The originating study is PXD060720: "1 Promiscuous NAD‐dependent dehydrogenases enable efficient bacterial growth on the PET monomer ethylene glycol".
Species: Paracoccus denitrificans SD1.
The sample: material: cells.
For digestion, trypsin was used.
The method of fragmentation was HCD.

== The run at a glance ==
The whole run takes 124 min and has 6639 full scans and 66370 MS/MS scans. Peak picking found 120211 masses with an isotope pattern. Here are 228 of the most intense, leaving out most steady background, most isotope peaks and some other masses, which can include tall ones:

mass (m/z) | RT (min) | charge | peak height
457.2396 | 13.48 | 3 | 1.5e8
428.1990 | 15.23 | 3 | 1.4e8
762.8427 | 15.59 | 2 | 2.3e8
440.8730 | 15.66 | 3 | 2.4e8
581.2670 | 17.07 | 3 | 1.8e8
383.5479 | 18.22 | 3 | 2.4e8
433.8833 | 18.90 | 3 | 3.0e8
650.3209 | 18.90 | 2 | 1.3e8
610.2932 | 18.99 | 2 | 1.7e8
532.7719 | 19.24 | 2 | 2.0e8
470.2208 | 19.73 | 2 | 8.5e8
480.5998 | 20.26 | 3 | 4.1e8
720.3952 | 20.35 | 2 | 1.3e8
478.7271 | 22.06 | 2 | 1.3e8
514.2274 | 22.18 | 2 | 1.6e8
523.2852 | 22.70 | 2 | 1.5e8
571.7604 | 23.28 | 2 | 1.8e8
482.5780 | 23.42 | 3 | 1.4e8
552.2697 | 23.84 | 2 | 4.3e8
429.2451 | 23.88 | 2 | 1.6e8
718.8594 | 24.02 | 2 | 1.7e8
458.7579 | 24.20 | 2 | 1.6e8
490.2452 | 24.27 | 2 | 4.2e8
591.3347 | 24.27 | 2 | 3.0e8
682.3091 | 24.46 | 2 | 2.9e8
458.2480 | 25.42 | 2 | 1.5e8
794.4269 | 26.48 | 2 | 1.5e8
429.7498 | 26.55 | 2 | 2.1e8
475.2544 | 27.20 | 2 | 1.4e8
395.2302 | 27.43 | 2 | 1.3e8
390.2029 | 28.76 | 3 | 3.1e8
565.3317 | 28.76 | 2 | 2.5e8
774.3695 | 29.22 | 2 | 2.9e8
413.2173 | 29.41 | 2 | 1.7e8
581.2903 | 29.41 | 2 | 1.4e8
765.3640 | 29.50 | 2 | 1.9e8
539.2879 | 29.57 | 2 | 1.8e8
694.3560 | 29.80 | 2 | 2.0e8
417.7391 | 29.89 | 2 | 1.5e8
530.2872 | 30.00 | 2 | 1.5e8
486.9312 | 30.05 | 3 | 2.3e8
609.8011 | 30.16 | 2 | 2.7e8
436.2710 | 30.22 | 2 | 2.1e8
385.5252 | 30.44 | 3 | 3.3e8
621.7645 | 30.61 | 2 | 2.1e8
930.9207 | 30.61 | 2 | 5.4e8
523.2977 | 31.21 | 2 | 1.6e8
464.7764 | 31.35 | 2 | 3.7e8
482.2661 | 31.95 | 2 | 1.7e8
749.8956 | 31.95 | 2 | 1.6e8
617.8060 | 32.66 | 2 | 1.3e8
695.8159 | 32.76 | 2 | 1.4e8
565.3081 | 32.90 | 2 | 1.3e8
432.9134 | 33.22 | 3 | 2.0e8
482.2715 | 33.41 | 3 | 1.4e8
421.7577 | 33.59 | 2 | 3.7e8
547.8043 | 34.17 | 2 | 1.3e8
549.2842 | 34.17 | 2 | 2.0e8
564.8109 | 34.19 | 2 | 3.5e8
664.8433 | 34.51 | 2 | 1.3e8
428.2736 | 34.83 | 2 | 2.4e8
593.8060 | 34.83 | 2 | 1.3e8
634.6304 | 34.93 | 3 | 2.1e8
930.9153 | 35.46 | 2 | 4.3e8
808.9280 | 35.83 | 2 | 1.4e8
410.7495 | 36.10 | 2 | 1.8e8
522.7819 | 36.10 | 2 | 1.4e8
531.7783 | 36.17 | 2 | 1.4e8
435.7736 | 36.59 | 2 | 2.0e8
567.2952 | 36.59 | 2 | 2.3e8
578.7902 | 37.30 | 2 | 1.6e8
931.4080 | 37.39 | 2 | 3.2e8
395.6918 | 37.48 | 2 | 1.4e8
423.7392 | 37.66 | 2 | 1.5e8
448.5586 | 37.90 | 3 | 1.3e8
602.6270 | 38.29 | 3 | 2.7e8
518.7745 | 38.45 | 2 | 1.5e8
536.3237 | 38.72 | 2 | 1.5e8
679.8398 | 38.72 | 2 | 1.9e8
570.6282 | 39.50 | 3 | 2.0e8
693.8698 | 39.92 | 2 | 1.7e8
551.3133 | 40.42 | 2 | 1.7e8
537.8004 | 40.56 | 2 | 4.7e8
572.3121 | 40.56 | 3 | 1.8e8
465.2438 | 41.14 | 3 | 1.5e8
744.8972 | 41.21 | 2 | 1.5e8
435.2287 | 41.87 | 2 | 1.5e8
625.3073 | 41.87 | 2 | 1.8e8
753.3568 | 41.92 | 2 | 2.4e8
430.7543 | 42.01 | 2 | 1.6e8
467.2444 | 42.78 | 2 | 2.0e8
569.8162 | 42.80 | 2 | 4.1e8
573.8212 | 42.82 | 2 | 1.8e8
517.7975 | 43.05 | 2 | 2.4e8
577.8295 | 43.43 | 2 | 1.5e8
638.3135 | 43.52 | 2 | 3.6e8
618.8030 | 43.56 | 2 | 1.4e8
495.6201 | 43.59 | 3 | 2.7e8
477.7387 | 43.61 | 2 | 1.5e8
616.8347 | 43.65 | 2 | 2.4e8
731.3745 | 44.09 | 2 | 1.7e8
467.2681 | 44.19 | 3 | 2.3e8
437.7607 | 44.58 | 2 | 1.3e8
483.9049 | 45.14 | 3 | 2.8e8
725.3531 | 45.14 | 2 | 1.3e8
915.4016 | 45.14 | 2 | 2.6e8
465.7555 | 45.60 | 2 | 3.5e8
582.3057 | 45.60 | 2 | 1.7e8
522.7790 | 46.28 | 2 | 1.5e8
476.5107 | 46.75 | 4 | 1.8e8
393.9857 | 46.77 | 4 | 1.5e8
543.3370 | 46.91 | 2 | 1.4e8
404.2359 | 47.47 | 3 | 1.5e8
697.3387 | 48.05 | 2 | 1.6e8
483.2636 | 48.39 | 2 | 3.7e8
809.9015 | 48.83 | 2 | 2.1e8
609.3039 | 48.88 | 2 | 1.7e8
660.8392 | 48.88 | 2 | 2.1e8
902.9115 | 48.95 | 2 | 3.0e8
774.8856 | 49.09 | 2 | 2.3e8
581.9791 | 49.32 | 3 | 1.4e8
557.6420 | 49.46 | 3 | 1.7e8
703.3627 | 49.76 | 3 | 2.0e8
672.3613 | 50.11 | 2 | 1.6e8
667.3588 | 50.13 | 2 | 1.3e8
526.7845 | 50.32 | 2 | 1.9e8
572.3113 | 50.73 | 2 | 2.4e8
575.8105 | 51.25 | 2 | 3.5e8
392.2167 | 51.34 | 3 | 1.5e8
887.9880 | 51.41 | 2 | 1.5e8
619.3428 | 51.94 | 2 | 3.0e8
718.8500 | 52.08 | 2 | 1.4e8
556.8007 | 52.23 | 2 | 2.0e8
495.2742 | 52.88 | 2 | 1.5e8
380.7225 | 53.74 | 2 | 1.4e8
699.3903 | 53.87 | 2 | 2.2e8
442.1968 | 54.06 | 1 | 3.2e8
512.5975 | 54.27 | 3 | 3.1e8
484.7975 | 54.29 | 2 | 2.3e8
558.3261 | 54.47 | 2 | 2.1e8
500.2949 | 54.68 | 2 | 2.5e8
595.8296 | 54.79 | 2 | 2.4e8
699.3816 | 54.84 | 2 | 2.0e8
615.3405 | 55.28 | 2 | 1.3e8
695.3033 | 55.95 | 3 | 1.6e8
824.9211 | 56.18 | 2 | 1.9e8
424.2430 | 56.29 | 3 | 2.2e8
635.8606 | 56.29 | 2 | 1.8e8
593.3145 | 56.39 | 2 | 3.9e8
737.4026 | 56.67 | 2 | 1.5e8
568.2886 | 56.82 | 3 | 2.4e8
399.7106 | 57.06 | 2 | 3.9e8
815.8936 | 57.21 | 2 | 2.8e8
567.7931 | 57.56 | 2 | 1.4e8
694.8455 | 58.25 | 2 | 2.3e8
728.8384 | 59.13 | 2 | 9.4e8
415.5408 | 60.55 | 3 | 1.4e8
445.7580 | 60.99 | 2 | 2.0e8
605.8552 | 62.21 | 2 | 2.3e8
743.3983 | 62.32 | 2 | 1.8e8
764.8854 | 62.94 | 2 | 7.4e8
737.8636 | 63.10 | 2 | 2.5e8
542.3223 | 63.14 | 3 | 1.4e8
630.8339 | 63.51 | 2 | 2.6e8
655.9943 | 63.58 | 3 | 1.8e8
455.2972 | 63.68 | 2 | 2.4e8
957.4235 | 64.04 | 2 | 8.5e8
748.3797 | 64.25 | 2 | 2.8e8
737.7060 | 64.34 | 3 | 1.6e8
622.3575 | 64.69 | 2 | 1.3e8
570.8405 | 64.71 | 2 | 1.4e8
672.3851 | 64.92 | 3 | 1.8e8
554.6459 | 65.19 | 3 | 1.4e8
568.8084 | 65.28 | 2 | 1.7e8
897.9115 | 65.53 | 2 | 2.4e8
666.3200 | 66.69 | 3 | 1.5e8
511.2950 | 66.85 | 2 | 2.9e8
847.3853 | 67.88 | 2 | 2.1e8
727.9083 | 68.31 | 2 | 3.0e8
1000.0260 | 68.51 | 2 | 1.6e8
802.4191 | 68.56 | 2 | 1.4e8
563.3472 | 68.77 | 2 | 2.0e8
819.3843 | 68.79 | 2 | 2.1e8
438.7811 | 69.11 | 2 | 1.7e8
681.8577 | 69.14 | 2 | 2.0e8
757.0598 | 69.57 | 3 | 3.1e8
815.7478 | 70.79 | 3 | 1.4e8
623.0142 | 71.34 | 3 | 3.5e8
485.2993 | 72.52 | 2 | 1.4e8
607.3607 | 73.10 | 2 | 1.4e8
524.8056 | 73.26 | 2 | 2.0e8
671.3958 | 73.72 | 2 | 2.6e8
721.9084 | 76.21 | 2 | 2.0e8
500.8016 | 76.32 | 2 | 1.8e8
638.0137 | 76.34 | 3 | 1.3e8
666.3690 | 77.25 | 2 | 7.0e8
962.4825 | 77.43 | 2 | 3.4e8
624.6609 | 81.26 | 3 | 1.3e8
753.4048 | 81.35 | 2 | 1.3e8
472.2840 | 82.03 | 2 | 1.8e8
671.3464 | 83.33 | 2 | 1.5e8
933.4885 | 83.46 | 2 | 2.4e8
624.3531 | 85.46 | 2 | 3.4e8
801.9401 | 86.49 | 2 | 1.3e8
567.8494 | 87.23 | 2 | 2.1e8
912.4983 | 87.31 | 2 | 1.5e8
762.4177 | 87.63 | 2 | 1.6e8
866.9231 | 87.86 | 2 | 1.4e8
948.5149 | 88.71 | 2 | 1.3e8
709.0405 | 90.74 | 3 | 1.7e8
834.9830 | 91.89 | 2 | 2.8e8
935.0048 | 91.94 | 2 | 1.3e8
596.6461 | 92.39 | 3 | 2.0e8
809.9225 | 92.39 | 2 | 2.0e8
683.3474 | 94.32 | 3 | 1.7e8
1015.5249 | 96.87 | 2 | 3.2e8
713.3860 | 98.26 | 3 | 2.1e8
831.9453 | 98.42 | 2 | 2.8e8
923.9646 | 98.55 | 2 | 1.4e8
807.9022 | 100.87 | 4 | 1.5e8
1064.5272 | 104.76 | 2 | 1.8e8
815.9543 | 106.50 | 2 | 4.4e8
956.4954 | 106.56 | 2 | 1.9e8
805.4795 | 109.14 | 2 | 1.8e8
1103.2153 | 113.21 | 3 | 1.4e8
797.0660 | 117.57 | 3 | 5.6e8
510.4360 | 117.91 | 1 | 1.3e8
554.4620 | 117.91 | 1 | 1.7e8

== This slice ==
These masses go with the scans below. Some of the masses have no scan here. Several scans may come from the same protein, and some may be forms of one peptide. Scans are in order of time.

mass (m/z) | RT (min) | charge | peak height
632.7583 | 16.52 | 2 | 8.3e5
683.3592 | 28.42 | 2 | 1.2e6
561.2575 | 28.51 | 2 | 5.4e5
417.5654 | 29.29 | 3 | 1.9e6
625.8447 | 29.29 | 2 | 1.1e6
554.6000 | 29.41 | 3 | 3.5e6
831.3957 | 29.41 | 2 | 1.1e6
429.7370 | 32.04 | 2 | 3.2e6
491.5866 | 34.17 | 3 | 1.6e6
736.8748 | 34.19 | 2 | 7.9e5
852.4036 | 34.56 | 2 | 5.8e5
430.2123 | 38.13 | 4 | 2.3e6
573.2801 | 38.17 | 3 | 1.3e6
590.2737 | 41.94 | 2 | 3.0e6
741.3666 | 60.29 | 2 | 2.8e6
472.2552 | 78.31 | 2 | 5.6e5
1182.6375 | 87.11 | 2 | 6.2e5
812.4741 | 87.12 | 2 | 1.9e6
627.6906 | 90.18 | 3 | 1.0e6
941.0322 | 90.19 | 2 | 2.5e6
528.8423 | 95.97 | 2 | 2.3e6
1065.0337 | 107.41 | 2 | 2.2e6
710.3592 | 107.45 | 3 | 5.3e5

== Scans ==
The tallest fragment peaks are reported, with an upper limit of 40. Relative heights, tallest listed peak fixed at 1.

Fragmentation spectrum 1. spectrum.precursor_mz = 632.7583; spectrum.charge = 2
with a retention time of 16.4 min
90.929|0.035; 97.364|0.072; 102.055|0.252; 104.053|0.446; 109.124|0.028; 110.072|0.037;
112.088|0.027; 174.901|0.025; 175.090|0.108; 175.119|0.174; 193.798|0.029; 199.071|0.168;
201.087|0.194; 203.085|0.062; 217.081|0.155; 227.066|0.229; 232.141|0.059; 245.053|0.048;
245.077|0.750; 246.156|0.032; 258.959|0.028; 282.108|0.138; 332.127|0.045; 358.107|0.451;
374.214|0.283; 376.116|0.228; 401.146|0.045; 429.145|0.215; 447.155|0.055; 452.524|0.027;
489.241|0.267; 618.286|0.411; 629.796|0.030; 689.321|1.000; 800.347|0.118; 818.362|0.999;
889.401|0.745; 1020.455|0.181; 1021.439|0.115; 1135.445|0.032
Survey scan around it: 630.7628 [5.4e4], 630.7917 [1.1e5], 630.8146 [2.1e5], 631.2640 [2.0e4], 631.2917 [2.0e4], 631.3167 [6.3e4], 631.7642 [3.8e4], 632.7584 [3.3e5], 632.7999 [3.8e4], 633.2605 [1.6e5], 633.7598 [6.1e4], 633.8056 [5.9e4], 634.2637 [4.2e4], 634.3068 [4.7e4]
Matched peaks: 102.055 = a1; 104.053 = imm. M; 112.088 = imm. R-NH3; 175.090 = internal-MA-CO; 175.119 = y1; 201.087 = internal-AE; 203.085 = internal-MA; 217.081 = a2; 227.066 = b2-H2O; 245.077 = b2; 246.156 = y2; 332.127 = internal-MAE; 358.107 = b3-H2O; 374.214 = y3; 376.116 = b3; 429.145 = b4-H2O; 447.155 = b4; 489.241 = y4; 618.286 = y5; 689.321 = y6; 800.347 = y7-H2O; 818.362 = y7; 889.401 = y8
Rank 1: EDMAEAEDQAR, almost certain, 99%
Protein: DUF541 domain-containing protein (Pden_1932, A1B3D1)

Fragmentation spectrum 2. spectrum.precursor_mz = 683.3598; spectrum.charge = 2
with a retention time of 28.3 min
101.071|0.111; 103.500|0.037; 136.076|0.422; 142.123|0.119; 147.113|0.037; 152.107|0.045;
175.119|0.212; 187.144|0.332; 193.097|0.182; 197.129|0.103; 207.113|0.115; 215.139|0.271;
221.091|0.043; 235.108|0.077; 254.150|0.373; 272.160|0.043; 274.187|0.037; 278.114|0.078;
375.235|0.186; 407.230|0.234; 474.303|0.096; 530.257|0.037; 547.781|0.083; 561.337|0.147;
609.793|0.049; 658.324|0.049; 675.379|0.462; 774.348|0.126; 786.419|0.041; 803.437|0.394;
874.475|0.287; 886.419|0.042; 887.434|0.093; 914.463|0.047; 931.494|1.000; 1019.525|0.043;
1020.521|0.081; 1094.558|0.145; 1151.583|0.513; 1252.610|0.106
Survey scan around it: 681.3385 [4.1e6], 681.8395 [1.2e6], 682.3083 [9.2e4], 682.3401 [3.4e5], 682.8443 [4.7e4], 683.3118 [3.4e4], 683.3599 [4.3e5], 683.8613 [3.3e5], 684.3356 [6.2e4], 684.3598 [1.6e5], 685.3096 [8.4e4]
Matched peaks: 101.071 = imm. Q; 136.076 = imm. Y; 175.119 = y1; 187.144 = a2; 193.097 = internal-GY-CO; 197.129 = b2-H2O; 215.139 = b2; 221.091 = internal-GY; 254.150 = b3-H2O; 272.160 = b3; 274.187 = y2; 278.114 = internal-GYG; 375.235 = y3; 474.303 = y4; 547.781 = y10++; 561.337 = y5; 675.379 = y6; 803.437 = y7; 874.475 = y8; 914.463 = y9-NH3; 931.494 = y9; 1094.558 = y10; 1151.583 = y11
Rank 1: LTGYGAQNSVTVR, almost certain, 99%
Protein: DUF541 domain-containing protein (Pden_1932, A1B3D1)

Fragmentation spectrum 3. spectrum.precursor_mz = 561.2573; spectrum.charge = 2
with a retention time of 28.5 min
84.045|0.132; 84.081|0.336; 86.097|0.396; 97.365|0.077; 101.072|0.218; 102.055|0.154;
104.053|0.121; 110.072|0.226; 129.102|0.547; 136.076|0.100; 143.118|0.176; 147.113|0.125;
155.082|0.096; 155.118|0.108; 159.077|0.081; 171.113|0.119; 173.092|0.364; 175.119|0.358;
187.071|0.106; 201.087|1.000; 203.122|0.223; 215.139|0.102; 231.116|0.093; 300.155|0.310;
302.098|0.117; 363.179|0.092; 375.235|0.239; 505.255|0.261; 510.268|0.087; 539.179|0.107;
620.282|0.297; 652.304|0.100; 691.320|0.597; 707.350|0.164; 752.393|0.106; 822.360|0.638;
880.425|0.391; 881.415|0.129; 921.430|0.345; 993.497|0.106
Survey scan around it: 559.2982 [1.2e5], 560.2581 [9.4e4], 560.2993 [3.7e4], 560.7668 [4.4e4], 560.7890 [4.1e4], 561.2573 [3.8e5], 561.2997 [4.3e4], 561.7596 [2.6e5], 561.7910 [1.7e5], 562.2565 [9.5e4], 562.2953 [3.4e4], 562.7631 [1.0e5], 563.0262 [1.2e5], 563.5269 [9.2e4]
Matched peaks: 84.045 = imm. E-H2O; 102.055 = imm. E; 104.053 = imm. M; 159.077 = internal-AD-CO; 173.092 = a2; 175.119 = y1; 187.071 = internal-AD; 201.087 = b2; 203.122 = internal-VM-CO; 231.116 = internal-VM; 300.155 = b3; 363.179 = y3; 505.255 = y5; 620.282 = y6; 691.320 = y7; 822.360 = y8; 921.430 = y9
Rank 1: AEVMADAAGMR, almost certain, 99%
Protein: DUF541 domain-containing protein (Pden_1932, A1B3D1)

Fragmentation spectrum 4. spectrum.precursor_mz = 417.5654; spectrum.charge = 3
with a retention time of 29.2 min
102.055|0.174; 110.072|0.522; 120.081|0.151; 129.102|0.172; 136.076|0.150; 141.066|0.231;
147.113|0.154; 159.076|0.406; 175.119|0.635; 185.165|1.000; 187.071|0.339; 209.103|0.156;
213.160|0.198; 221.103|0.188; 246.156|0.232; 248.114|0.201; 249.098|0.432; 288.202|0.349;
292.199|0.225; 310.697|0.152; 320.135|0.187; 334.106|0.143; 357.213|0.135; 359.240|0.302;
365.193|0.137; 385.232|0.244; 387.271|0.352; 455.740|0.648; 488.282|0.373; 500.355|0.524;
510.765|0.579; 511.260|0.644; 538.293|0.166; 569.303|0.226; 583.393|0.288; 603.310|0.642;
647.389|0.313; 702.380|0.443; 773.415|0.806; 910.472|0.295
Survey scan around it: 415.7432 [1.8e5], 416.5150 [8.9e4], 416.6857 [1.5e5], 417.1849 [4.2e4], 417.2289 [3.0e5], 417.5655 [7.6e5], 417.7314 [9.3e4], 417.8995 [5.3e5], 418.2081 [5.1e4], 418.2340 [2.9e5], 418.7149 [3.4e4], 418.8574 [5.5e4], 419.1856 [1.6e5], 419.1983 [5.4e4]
Matched peaks: 102.055 = imm. E; 110.072 = imm. H; 175.119 = y1; 185.165 = a2; 209.103 = internal-HA; 213.160 = b2; 246.156 = y2; 359.240 = y3; 365.193 = internal-VQH; 455.740 = y8++; 488.282 = y4; 510.765 = y9-H2O++; 511.260 = y9-NH3++; 569.303 = y10++; 603.310 = y5; 702.380 = y6; 773.415 = y7; 910.472 = y8
Rank 1: LVQHAVDELAR, almost certain, 99%
Protein: Lipid A ABC exporter family, fused ATPase and inner membrane subunits (Pden_2002, A1B3K0)

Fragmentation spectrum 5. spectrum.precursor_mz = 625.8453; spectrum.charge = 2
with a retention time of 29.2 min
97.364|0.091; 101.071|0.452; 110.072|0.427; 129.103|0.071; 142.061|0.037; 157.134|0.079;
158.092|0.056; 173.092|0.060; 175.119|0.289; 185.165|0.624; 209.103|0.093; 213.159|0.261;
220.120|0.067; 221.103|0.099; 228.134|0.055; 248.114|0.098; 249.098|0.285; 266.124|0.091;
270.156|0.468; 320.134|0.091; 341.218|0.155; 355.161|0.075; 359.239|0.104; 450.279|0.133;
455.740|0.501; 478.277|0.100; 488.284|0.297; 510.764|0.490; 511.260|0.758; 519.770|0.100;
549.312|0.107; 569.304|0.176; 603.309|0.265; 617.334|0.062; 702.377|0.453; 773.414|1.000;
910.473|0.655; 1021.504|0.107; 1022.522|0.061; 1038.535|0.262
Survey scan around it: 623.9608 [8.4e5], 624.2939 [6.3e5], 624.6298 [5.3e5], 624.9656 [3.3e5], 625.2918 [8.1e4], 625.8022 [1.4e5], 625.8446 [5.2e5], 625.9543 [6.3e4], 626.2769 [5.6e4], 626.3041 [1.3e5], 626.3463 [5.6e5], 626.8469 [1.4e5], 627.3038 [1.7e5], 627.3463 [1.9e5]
The same neutral mass as scan 4, in a different charge state and at about the same time. The peaks in common include that scan's y3, y4, y5, y6, y7, y8, y8++ and y10++.
Matched peaks: 101.071 = imm. Q; 110.072 = imm. H; 158.092 = y1-NH3; 175.119 = y1; 185.165 = a2; 209.103 = internal-HA; 213.159 = b2; 228.134 = internal-VQ; 266.124 = internal-QH; 341.218 = b3; 359.239 = y3; 450.279 = a4; 455.740 = y8++; 478.277 = b4; 488.284 = y4; 510.764 = y9-H2O++; 511.260 = y9-NH3++; 519.770 = y9++; 549.312 = b5; 569.304 = y10++; 603.309 = y5; 617.334 = parent-NH3++; 702.377 = y6; 773.414 = y7; 910.473 = y8; 1021.504 = y9-NH3; 1038.535 = y9
Rank 1: LVQHAVDELAR, almost certain, 99%
Protein: Lipid A ABC exporter family, fused ATPase and inner membrane subunits (Pden_2002, A1B3K0)

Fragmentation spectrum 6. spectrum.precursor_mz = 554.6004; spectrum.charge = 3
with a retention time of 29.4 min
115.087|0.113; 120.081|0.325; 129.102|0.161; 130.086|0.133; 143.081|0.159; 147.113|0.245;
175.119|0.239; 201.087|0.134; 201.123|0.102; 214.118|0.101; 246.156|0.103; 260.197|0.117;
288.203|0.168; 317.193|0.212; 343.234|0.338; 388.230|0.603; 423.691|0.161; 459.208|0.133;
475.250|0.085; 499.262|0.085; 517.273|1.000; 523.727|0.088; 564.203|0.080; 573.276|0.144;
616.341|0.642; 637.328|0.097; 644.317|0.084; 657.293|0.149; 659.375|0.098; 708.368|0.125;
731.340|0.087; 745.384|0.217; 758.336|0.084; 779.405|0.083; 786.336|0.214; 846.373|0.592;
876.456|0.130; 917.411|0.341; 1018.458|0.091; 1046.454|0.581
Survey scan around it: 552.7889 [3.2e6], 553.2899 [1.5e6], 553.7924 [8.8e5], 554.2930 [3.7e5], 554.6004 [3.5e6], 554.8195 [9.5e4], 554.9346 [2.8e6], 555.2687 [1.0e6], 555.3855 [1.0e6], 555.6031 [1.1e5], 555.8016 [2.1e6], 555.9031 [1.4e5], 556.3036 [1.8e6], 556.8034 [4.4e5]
Matched peaks: 115.087 = internal-AA-CO; 120.081 = imm. F; 143.081 = internal-AA; 175.119 = y1; 201.087 = internal-AE; 214.118 = internal-AAA; 246.156 = y2; 317.193 = y3; 388.230 = y4; 423.691 = b8++; 459.208 = b9++; 499.262 = y5-H2O; 517.273 = y5; 523.727 = b10++; 573.276 = b5; 616.341 = y6; 644.317 = b6; 731.340 = b7; 745.384 = y7; 846.373 = b8; 917.411 = b9; 1018.458 = a10; 1046.454 = b10
Rank 1: FGRPDASDAEVEAAAR, almost certain, 99%
Protein: Lipid A ABC exporter family, fused ATPase and inner membrane subunits (Pden_2002, A1B3K0)

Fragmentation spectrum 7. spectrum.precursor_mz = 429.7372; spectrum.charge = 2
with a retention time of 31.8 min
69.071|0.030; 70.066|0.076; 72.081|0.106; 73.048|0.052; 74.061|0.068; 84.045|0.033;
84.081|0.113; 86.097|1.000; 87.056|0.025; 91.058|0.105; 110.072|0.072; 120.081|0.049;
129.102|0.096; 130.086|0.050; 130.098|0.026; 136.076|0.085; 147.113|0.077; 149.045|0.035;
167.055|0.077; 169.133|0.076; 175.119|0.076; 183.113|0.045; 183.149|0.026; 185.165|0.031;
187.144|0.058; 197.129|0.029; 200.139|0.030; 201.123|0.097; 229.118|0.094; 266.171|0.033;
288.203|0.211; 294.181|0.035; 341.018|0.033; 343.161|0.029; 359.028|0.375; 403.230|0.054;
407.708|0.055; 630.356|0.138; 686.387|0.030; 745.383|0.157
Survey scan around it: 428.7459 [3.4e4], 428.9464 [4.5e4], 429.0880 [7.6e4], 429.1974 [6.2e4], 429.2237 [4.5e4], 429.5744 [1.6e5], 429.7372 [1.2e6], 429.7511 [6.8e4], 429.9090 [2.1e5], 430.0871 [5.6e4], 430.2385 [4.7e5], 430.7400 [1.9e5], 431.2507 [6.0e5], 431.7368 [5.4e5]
Matched peaks: 86.097 = imm. L/I; 87.056 = imm. N; 175.119 = y1; 201.123 = a2; 229.118 = b2; 288.203 = y2; 343.161 = b3; 403.230 = y3; 630.356 = y5; 745.383 = y6
Rank 1: IDNIDLR, almost certain, 99%
Protein: Lipid A ABC exporter family, fused ATPase and inner membrane subunits (Pden_2002, A1B3K0)

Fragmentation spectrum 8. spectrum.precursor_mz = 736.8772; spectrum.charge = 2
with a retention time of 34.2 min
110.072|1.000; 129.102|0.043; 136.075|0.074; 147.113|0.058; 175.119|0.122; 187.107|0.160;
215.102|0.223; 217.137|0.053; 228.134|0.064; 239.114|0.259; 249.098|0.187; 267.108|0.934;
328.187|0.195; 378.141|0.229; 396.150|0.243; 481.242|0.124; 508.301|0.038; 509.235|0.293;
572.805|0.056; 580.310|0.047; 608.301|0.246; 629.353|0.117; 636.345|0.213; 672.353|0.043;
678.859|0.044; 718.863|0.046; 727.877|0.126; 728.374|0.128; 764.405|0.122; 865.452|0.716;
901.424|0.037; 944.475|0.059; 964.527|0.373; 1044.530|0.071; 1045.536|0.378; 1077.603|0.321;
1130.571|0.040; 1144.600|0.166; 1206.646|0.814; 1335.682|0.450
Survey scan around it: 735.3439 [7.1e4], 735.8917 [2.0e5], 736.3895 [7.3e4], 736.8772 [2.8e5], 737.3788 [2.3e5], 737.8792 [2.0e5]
Matched peaks: 110.072 = imm. H; 136.075 = imm. Y; 175.119 = y1; 228.134 = internal-GGL; 239.114 = a2; 249.098 = b2-H2O; 267.108 = b2; 378.141 = b3-H2O; 396.150 = b3; 481.242 = a4; 509.235 = b4; 580.310 = a5; 608.301 = b5; 636.345 = y6; 727.877 = parent-H2O++; 728.374 = parent-H2O++ 13C; 764.405 = y7; 865.452 = y8; 964.527 = y9; 1077.603 = y10; 1206.646 = y11; 1335.682 = y12
Rank 1: HEELVTQGGLYAR, almost certain, 99%
Protein: Lipid A ABC exporter family, fused ATPase and inner membrane subunits (Pden_2002, A1B3K0)

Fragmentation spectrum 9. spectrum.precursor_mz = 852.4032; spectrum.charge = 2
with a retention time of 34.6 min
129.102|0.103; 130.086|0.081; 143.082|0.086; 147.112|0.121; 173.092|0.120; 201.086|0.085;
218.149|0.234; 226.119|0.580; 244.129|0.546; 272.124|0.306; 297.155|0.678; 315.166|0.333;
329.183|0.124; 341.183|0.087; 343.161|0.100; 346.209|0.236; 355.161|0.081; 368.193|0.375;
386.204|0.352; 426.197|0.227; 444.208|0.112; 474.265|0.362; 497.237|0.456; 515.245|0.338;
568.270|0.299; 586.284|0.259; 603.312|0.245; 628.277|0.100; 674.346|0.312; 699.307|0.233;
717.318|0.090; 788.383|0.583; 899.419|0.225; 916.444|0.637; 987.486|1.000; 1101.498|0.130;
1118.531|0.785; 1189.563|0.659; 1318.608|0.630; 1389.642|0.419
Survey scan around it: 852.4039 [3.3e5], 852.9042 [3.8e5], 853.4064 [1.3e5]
Matched peaks: 129.102 = y1-H2O; 130.086 = y1-NH3; 143.082 = b2; 147.112 = y1; 173.092 = internal-AT; 201.086 = internal-AE; 218.149 = y2; 226.119 = b3-H2O; 244.129 = b3; 272.124 = internal-AAE; 297.155 = b4-H2O; 315.166 = b4; 329.183 = y3-NH3; 343.161 = internal-AAEA; 346.209 = y3; 368.193 = b5-H2O; 386.204 = b5; 474.265 = y4; 497.237 = b6-H2O; 515.245 = b6; 568.270 = b7-H2O; 586.284 = b7; 603.312 = y5; 674.346 = y6; 699.307 = b8-H2O; 717.318 = b8; 788.383 = y7; 899.419 = y8-NH3; 916.444 = y8; 987.486 = y9; 1101.498 = b12; 1118.531 = y10; 1189.563 = y11; 1318.608 = y12; 1389.642 = y13
Rank 1: AATAAEAMAQNAEQQAK, almost certain, 99%
Protein: DUF541 domain-containing protein (Pden_1932, A1B3D1)

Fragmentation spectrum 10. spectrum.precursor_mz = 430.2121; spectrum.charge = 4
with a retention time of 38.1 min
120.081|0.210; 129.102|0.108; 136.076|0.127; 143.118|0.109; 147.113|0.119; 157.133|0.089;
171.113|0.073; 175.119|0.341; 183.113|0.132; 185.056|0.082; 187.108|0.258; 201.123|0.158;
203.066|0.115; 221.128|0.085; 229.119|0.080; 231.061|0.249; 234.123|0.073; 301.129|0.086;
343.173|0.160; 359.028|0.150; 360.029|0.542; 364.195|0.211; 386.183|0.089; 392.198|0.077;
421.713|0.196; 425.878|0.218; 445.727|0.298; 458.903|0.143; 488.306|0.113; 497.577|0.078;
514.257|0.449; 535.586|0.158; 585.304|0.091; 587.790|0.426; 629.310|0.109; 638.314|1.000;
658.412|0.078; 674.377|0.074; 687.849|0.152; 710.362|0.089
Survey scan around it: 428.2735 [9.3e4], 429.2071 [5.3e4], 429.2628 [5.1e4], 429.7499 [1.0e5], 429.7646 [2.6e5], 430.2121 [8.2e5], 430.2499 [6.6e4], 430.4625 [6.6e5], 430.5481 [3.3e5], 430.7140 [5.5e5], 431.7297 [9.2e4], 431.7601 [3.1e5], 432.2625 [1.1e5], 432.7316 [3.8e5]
Matched peaks: 120.081 = imm. F; 136.076 = imm. Y; 175.119 = y1; 201.123 = a2; 203.066 = internal-DD-CO; 229.119 = b2; 231.061 = internal-DD; 301.129 = internal-HY; 343.173 = y8+++; 364.195 = y6++; 386.183 = internal-TFH; 392.198 = y9+++; 425.878 = y10+++; 445.727 = y7++; 458.903 = y11+++; 514.257 = y8++; 535.586 = y13+++; 587.790 = y9++; 629.310 = y10-H2O++; 638.314 = y10++; 687.849 = y11++; 710.362 = y6-NH3
Rank 1: LDDVTFHYPSRPDR, almost certain, 99%
Protein: Lipid A ABC exporter family, fused ATPase and inner membrane subunits (Pden_2002, A1B3K0)

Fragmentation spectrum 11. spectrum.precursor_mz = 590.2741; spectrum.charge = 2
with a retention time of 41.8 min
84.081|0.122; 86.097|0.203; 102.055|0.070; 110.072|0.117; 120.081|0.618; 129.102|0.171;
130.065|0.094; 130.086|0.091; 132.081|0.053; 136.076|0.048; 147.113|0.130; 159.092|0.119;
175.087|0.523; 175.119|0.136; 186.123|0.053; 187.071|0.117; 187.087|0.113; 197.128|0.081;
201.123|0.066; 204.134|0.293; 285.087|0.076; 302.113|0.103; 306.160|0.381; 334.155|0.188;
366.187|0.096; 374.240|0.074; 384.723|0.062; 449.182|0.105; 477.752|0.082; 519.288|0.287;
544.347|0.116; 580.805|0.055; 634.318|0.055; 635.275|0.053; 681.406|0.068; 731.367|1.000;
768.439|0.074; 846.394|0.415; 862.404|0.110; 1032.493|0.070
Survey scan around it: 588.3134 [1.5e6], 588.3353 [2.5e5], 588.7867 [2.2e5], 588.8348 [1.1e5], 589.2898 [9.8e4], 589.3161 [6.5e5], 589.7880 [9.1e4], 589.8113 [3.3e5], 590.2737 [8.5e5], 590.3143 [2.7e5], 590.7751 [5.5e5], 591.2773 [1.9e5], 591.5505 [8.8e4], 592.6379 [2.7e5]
Matched peaks: 120.081 = imm. F; 159.092 = imm. W; 175.119 = y1; 201.123 = internal-TV; 302.113 = internal-WD; 306.160 = a2; 334.155 = b2; 366.187 = y7++; 449.182 = b3; 519.288 = y5; 634.318 = y6; 731.367 = y7; 846.394 = y8
Rank 1: FWDPDSGTVR, almost certain, 99%
Protein: Lipid A ABC exporter family, fused ATPase and inner membrane subunits (Pden_2002, A1B3K0)

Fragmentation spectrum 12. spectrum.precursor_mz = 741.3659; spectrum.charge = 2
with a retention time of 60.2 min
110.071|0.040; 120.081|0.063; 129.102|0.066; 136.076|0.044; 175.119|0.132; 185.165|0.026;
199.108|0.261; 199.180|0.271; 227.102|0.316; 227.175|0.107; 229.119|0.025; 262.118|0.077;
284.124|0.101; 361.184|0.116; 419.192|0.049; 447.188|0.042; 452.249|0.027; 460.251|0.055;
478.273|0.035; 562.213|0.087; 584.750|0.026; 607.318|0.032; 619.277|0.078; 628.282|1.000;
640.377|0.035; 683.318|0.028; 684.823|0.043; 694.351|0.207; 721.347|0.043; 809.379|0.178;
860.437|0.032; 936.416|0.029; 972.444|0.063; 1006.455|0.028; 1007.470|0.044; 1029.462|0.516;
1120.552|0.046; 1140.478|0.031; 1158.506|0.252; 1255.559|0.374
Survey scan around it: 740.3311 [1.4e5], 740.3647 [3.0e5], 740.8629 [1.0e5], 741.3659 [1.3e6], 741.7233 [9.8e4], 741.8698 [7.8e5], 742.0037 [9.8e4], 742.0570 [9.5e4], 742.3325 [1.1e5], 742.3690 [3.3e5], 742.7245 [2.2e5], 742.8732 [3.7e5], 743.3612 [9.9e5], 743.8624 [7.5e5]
Matched peaks: 120.081 = imm. F; 136.076 = imm. Y; 175.119 = y1; 199.108 = internal-PE-CO; 199.180 = a2; 227.102 = internal-PE; 227.175 = b2; 284.124 = internal-PEG; 361.184 = y3; 447.188 = internal-PEGY; 460.251 = y4; 562.213 = internal-PEGYD; 607.318 = y5; 619.277 = y11-H2O++; 628.282 = y11++; 684.823 = y12++; 694.351 = y6; 809.379 = y7; 972.444 = y8; 1029.462 = y9; 1158.506 = y10; 1255.559 = y11
Rank 1: LLPEGYDSFVGER, almost certain, 99%
Protein: Lipid A ABC exporter family, fused ATPase and inner membrane subunits (Pden_2002, A1B3K0)

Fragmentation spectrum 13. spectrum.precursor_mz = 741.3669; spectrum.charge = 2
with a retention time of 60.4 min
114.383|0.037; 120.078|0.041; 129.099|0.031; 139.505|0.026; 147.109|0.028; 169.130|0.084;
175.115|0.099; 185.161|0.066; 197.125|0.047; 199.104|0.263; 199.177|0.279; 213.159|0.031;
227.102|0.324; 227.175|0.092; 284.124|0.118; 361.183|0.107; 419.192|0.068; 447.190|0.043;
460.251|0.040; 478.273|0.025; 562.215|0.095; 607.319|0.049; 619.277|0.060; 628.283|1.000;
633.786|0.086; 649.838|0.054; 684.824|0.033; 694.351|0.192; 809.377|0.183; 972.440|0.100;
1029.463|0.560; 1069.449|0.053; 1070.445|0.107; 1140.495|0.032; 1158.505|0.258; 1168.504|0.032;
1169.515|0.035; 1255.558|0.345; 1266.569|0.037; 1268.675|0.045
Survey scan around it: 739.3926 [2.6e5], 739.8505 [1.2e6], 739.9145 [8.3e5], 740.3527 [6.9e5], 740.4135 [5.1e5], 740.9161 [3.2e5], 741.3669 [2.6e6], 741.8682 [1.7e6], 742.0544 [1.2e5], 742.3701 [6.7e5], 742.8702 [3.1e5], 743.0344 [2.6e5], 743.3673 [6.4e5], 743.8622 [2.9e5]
The same precursor as scan 12 and at about the same time. Shared peaks include that scan's y6, y7, y8, y9, y10, y11, y11++ and y12++.
Matched peaks: 120.078 = imm. F; 227.102 = internal-PE; 227.175 = b2; 284.124 = internal-PEG; 361.183 = y3; 447.190 = internal-PEGY; 460.251 = y4; 562.215 = internal-PEGYD; 607.319 = y5; 619.277 = y11-H2O++; 628.283 = y11++; 684.824 = y12++; 694.351 = y6; 809.377 = y7; 972.440 = y8; 1029.463 = y9; 1140.495 = y10-H2O; 1158.505 = y10; 1255.558 = y11
Rank 1: LLPEGYDSFVGER, almost certain, 99%
Protein: Lipid A ABC exporter family, fused ATPase and inner membrane subunits (Pden_2002, A1B3K0)

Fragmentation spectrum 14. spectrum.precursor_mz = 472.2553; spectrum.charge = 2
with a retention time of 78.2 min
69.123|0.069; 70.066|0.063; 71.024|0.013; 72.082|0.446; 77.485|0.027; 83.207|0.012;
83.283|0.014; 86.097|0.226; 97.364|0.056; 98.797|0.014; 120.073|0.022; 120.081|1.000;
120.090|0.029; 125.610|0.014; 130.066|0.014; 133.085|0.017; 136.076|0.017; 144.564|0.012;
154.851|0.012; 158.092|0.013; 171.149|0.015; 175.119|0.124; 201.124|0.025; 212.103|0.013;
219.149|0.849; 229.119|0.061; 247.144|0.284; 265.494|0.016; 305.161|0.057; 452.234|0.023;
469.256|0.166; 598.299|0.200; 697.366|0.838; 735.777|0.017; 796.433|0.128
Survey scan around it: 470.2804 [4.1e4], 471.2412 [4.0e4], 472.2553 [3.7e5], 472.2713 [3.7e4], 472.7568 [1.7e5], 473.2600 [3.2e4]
Matched peaks: 72.082 = imm. V; 120.081 = imm. F; 158.092 = y1-NH3; 175.119 = y1; 201.124 = internal-VE-CO; 219.149 = a2; 229.119 = internal-VE; 247.144 = b2; 305.161 = y2-NH3; 452.234 = y3-NH3; 469.256 = y3; 598.299 = y4; 697.366 = y5; 796.433 = y6
Rank 1: FVVEFFR, almost certain, 99%
Protein: Phosphatidylglycerol--prolipoprotein diacylglyceryl transferase (lgt, A1B461)

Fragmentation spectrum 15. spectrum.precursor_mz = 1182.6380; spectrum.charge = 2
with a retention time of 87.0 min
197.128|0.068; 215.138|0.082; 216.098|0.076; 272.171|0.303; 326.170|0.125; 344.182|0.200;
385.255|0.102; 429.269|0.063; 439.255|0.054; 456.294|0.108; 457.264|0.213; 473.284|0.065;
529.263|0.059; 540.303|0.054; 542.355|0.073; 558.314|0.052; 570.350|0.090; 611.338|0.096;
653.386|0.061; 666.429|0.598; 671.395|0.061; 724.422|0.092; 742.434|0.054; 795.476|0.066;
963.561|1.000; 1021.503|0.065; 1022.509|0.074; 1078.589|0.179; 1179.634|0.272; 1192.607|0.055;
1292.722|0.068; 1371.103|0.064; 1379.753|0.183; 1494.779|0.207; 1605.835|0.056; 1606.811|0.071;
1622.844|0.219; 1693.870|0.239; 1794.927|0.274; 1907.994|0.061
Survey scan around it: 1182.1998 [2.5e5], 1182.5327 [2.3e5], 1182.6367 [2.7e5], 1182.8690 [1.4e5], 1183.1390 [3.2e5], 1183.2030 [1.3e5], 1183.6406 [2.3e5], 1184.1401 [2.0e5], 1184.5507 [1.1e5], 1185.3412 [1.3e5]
Matched peaks: 197.128 = b2-H2O; 215.138 = b2; 272.171 = y2; 326.170 = b3-H2O; 344.182 = b3; 385.255 = y3; 429.269 = a4; 439.255 = b4-H2O; 456.294 = y4; 457.264 = b4; 542.355 = a5; 570.350 = b5; 653.386 = b6-H2O; 666.429 = y6; 671.395 = b6; 724.422 = b7-H2O; 742.434 = b7; 795.476 = y7; 963.561 = y9; 1078.589 = y10; 1179.634 = y11; 1292.722 = y12; 1379.753 = y13; 1494.779 = y14; 1622.844 = y15; 1693.870 = y16; 1794.927 = y17; 1907.994 = y18
Rank 1: LTELLTAQDSLTDPAEPIALPR, almost certain, 99%
Protein: Lipid A ABC exporter family, fused ATPase and inner membrane subunits (Pden_2002, A1B3K0)

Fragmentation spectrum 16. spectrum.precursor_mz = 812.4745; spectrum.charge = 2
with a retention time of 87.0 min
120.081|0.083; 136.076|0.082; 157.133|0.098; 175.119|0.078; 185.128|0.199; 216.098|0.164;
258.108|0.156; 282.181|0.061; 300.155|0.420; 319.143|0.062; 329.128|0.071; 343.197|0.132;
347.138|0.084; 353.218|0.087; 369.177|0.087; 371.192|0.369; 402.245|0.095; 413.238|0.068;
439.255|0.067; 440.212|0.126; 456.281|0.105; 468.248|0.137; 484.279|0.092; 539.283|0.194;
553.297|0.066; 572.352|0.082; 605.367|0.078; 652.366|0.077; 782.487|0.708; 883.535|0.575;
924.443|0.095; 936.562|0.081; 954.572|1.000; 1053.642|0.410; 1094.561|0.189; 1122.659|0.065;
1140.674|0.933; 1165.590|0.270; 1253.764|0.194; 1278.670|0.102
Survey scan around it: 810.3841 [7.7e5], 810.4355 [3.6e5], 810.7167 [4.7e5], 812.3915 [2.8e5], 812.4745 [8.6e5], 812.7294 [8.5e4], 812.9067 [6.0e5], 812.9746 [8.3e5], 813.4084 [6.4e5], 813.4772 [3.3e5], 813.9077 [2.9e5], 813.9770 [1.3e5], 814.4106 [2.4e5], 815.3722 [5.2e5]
Matched peaks: 157.133 = a2; 175.119 = y1; 185.128 = b2; 258.108 = internal-ADA; 300.155 = b3; 343.197 = a4; 371.192 = b4; 402.245 = y4; 456.281 = a5; 484.279 = b5; 553.297 = b6-H2O; 572.352 = y6; 652.366 = b7-H2O; 782.487 = y8; 883.535 = y9; 936.562 = y10-H2O; 954.572 = y10; 1053.642 = y11; 1122.659 = y12-H2O; 1140.674 = y12; 1253.764 = y13
Rank 1: LADALSVATPIGLGLGR, almost certain, 99%
Protein: Phosphatidylglycerol--prolipoprotein diacylglyceryl transferase (lgt, A1B461)

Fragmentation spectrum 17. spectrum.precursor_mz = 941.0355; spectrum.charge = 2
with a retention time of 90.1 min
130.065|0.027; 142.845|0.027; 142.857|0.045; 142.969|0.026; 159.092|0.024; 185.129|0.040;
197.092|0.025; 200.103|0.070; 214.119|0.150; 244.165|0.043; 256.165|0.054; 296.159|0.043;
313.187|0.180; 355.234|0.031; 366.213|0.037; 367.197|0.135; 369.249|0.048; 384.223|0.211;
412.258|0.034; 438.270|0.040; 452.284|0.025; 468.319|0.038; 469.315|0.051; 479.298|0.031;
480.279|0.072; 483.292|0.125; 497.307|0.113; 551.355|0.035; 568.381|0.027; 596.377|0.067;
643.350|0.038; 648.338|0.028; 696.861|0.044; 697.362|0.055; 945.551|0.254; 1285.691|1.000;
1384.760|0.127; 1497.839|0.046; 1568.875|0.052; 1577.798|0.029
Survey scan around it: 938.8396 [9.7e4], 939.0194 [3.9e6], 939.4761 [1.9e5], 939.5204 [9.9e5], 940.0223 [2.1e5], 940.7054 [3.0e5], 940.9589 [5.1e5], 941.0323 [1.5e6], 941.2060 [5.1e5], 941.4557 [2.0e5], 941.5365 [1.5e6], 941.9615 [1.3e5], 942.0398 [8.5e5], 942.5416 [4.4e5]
Matched peaks: 185.129 = internal-AI; 200.103 = b2; 256.165 = internal-AIA; 296.159 = b3-NH3; 313.187 = b3; 366.213 = b4-H2O; 367.197 = b4-NH3; 369.249 = internal-AIAL; 384.223 = b4; 438.270 = internal-LVPQ; 469.315 = a5; 479.298 = b5-H2O; 480.279 = b5-NH3; 497.307 = b5; 568.381 = a6; 596.377 = b6; 643.350 = y12++; 945.551 = y9; 1285.691 = y12; 1384.760 = y13; 1497.839 = y14; 1568.875 = y15
Rank 1: QAIALVPQDPVIFAATAR, highly likely, 90%
Protein: Lipid A ABC exporter family, fused ATPase and inner membrane subunits (Pden_2002, A1B3K0)

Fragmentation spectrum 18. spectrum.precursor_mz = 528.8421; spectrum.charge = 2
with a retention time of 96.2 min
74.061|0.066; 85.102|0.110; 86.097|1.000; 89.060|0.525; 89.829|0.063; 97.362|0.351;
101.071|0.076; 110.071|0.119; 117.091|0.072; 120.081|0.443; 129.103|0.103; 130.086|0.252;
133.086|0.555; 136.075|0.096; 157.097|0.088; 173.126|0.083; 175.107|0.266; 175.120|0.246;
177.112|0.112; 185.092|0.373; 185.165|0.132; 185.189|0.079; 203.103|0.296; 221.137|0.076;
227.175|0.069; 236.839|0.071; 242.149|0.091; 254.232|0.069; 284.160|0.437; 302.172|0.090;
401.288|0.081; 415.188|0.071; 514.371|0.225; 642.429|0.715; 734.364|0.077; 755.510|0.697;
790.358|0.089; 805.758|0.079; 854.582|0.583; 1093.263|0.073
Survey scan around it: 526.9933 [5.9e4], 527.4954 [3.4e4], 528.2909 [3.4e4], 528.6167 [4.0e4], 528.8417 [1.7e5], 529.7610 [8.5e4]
Matched peaks: 74.061 = a1; 86.097 = imm. L/I; 101.071 = imm. Q; 175.107 = a2; 175.120 = y1; 185.092 = b2-H2O; 203.103 = b2; 227.175 = internal-LL; 242.149 = internal-IQ; 284.160 = b3-H2O; 302.172 = b3; 401.288 = y3; 514.371 = y4; 642.429 = y5; 755.510 = y6; 854.582 = y7
Rank 1: TTVIQLLLR, almost certain, 99%
Protein: Lipid A ABC exporter family, fused ATPase and inner membrane subunits (Pden_2002, A1B3K0)

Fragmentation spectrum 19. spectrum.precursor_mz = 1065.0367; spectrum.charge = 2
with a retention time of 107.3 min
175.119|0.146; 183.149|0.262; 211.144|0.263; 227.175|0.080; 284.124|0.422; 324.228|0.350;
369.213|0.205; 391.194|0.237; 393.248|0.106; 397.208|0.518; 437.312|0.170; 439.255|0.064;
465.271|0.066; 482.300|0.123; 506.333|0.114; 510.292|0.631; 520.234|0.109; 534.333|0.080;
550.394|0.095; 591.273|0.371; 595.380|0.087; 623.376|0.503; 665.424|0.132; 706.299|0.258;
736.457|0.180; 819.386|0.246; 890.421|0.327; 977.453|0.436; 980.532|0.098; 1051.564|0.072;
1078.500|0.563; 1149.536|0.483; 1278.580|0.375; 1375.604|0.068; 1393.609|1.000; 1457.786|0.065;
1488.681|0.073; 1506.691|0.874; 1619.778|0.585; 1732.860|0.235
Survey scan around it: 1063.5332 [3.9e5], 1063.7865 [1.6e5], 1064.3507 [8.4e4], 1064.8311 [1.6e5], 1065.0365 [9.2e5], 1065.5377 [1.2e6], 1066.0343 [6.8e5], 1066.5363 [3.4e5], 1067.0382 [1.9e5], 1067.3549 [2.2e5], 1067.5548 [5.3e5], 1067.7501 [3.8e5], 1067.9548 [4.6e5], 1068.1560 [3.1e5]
Matched peaks: 175.119 = y1; 183.149 = internal-PI-CO; 211.144 = internal-PI; 227.175 = internal-IL; 284.124 = b3; 324.228 = internal-PIL; 369.213 = a4; 391.194 = y3; 397.208 = b4; 437.312 = internal-PILL; 482.300 = a5; 510.292 = b5; 520.234 = y4; 550.394 = internal-PILLL; 591.273 = y5; 595.380 = a6; 623.376 = b6; 665.424 = internal-PILLLD; 706.299 = y6; 736.457 = b7; 819.386 = y7; 890.421 = y8; 977.453 = y9; 980.532 = b9; 1051.564 = b10; 1078.500 = y10; 1149.536 = y11; 1278.580 = y12; 1375.604 = y13-H2O; 1393.609 = y13; 1488.681 = y14-H2O; 1506.691 = y14; 1619.778 = y15; 1732.860 = y16
Rank 1: DAPILLLDEATSALDAESER, almost certain, 99%
Protein: Lipid A ABC exporter family, fused ATPase and inner membrane subunits (Pden_2002, A1B3K0)

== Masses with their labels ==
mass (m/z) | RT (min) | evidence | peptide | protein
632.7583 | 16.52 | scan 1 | EDMAEAEDQAR | DUF541 domain-containing protein (A1B3D1)
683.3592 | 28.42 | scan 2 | LTGYGAQNSVTVR | DUF541 domain-containing protein (A1B3D1)
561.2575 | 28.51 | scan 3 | AEVMADAAGMR | DUF541 domain-containing protein (A1B3D1)
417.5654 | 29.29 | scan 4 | LVQHAVDELAR | Lipid A ABC exporter family, fused ATPase and inner membrane subunits (A1B3K0)
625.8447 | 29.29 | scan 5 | LVQHAVDELAR | Lipid A ABC exporter family, fused ATPase and inner membrane subunits (A1B3K0)
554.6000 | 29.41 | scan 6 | FGRPDASDAEVEAAAR | Lipid A ABC exporter family, fused ATPase and inner membrane subunits (A1B3K0)
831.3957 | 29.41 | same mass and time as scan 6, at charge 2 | FGRPDASDAEVEAAAR | Lipid A ABC exporter family, fused ATPase and inner membrane subunits (A1B3K0)
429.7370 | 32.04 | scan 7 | IDNIDLR | Lipid A ABC exporter family, fused ATPase and inner membrane subunits (A1B3K0)
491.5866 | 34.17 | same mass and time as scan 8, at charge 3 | HEELVTQGGLYAR | Lipid A ABC exporter family, fused ATPase and inner membrane subunits (A1B3K0)
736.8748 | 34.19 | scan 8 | HEELVTQGGLYAR | Lipid A ABC exporter family, fused ATPase and inner membrane subunits (A1B3K0)
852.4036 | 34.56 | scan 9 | AATAAEAMAQNAEQQAK | DUF541 domain-containing protein (A1B3D1)
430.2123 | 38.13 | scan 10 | LDDVTFHYPSRPDR | Lipid A ABC exporter family, fused ATPase and inner membrane subunits (A1B3K0)
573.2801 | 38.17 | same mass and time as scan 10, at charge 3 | LDDVTFHYPSRPDR | Lipid A ABC exporter family, fused ATPase and inner membrane subunits (A1B3K0)
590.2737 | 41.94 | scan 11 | FWDPDSGTVR | Lipid A ABC exporter family, fused ATPase and inner membrane subunits (A1B3K0)
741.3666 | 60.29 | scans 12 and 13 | LLPEGYDSFVGER | Lipid A ABC exporter family, fused ATPase and inner membrane subunits (A1B3K0)
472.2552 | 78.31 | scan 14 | FVVEFFR | lgt
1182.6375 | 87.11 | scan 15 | LTELLTAQDSLTDPAEPIALPR | Lipid A ABC exporter family, fused ATPase and inner membrane subunits (A1B3K0)
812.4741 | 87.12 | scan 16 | LADALSVATPIGLGLGR | lgt
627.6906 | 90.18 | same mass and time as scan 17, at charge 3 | QAIALVPQDPVIFAATAR | Lipid A ABC exporter family, fused ATPase and inner membrane subunits (A1B3K0)
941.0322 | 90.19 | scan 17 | QAIALVPQDPVIFAATAR | Lipid A ABC exporter family, fused ATPase and inner membrane subunits (A1B3K0)
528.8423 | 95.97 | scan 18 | TTVIQLLLR | Lipid A ABC exporter family, fused ATPase and inner membrane subunits (A1B3K0)
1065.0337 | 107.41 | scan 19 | DAPILLLDEATSALDAESER | Lipid A ABC exporter family, fused ATPase and inner membrane subunits (A1B3K0)
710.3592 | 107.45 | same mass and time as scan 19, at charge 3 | DAPILLLDEATSALDAESER | Lipid A ABC exporter family, fused ATPase and inner membrane subunits (A1B3K0)

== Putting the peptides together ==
- Scans 1, 2, 3 and 9: 4 peptides of DUF541 domain-containing protein (Pden_1932, A1B3D1). These scans cover residues 76-92, 129-141, 171-181 and 192-202 of its 281 residues.
- Scans 4, 5, 6, 7, 8, 10, 11, 12, 13, 15, 17, 18 and 19: 11 peptides of Lipid A ABC exporter family, fused ATPase and inner membrane subunits (Pden_2002, A1B3K0). These scans cover residues 323-344, 352-365, 392-417, 426-443, 448-463, 473-485, 506-536 and 570-582 of its 597 residues.
- Scans 14 and 16: 2 peptides of Phosphatidylglycerol--prolipoprotein diacylglyceryl transferase (lgt, A1B461). These scans cover residues 132-148 and 234-240 of its 296 residues.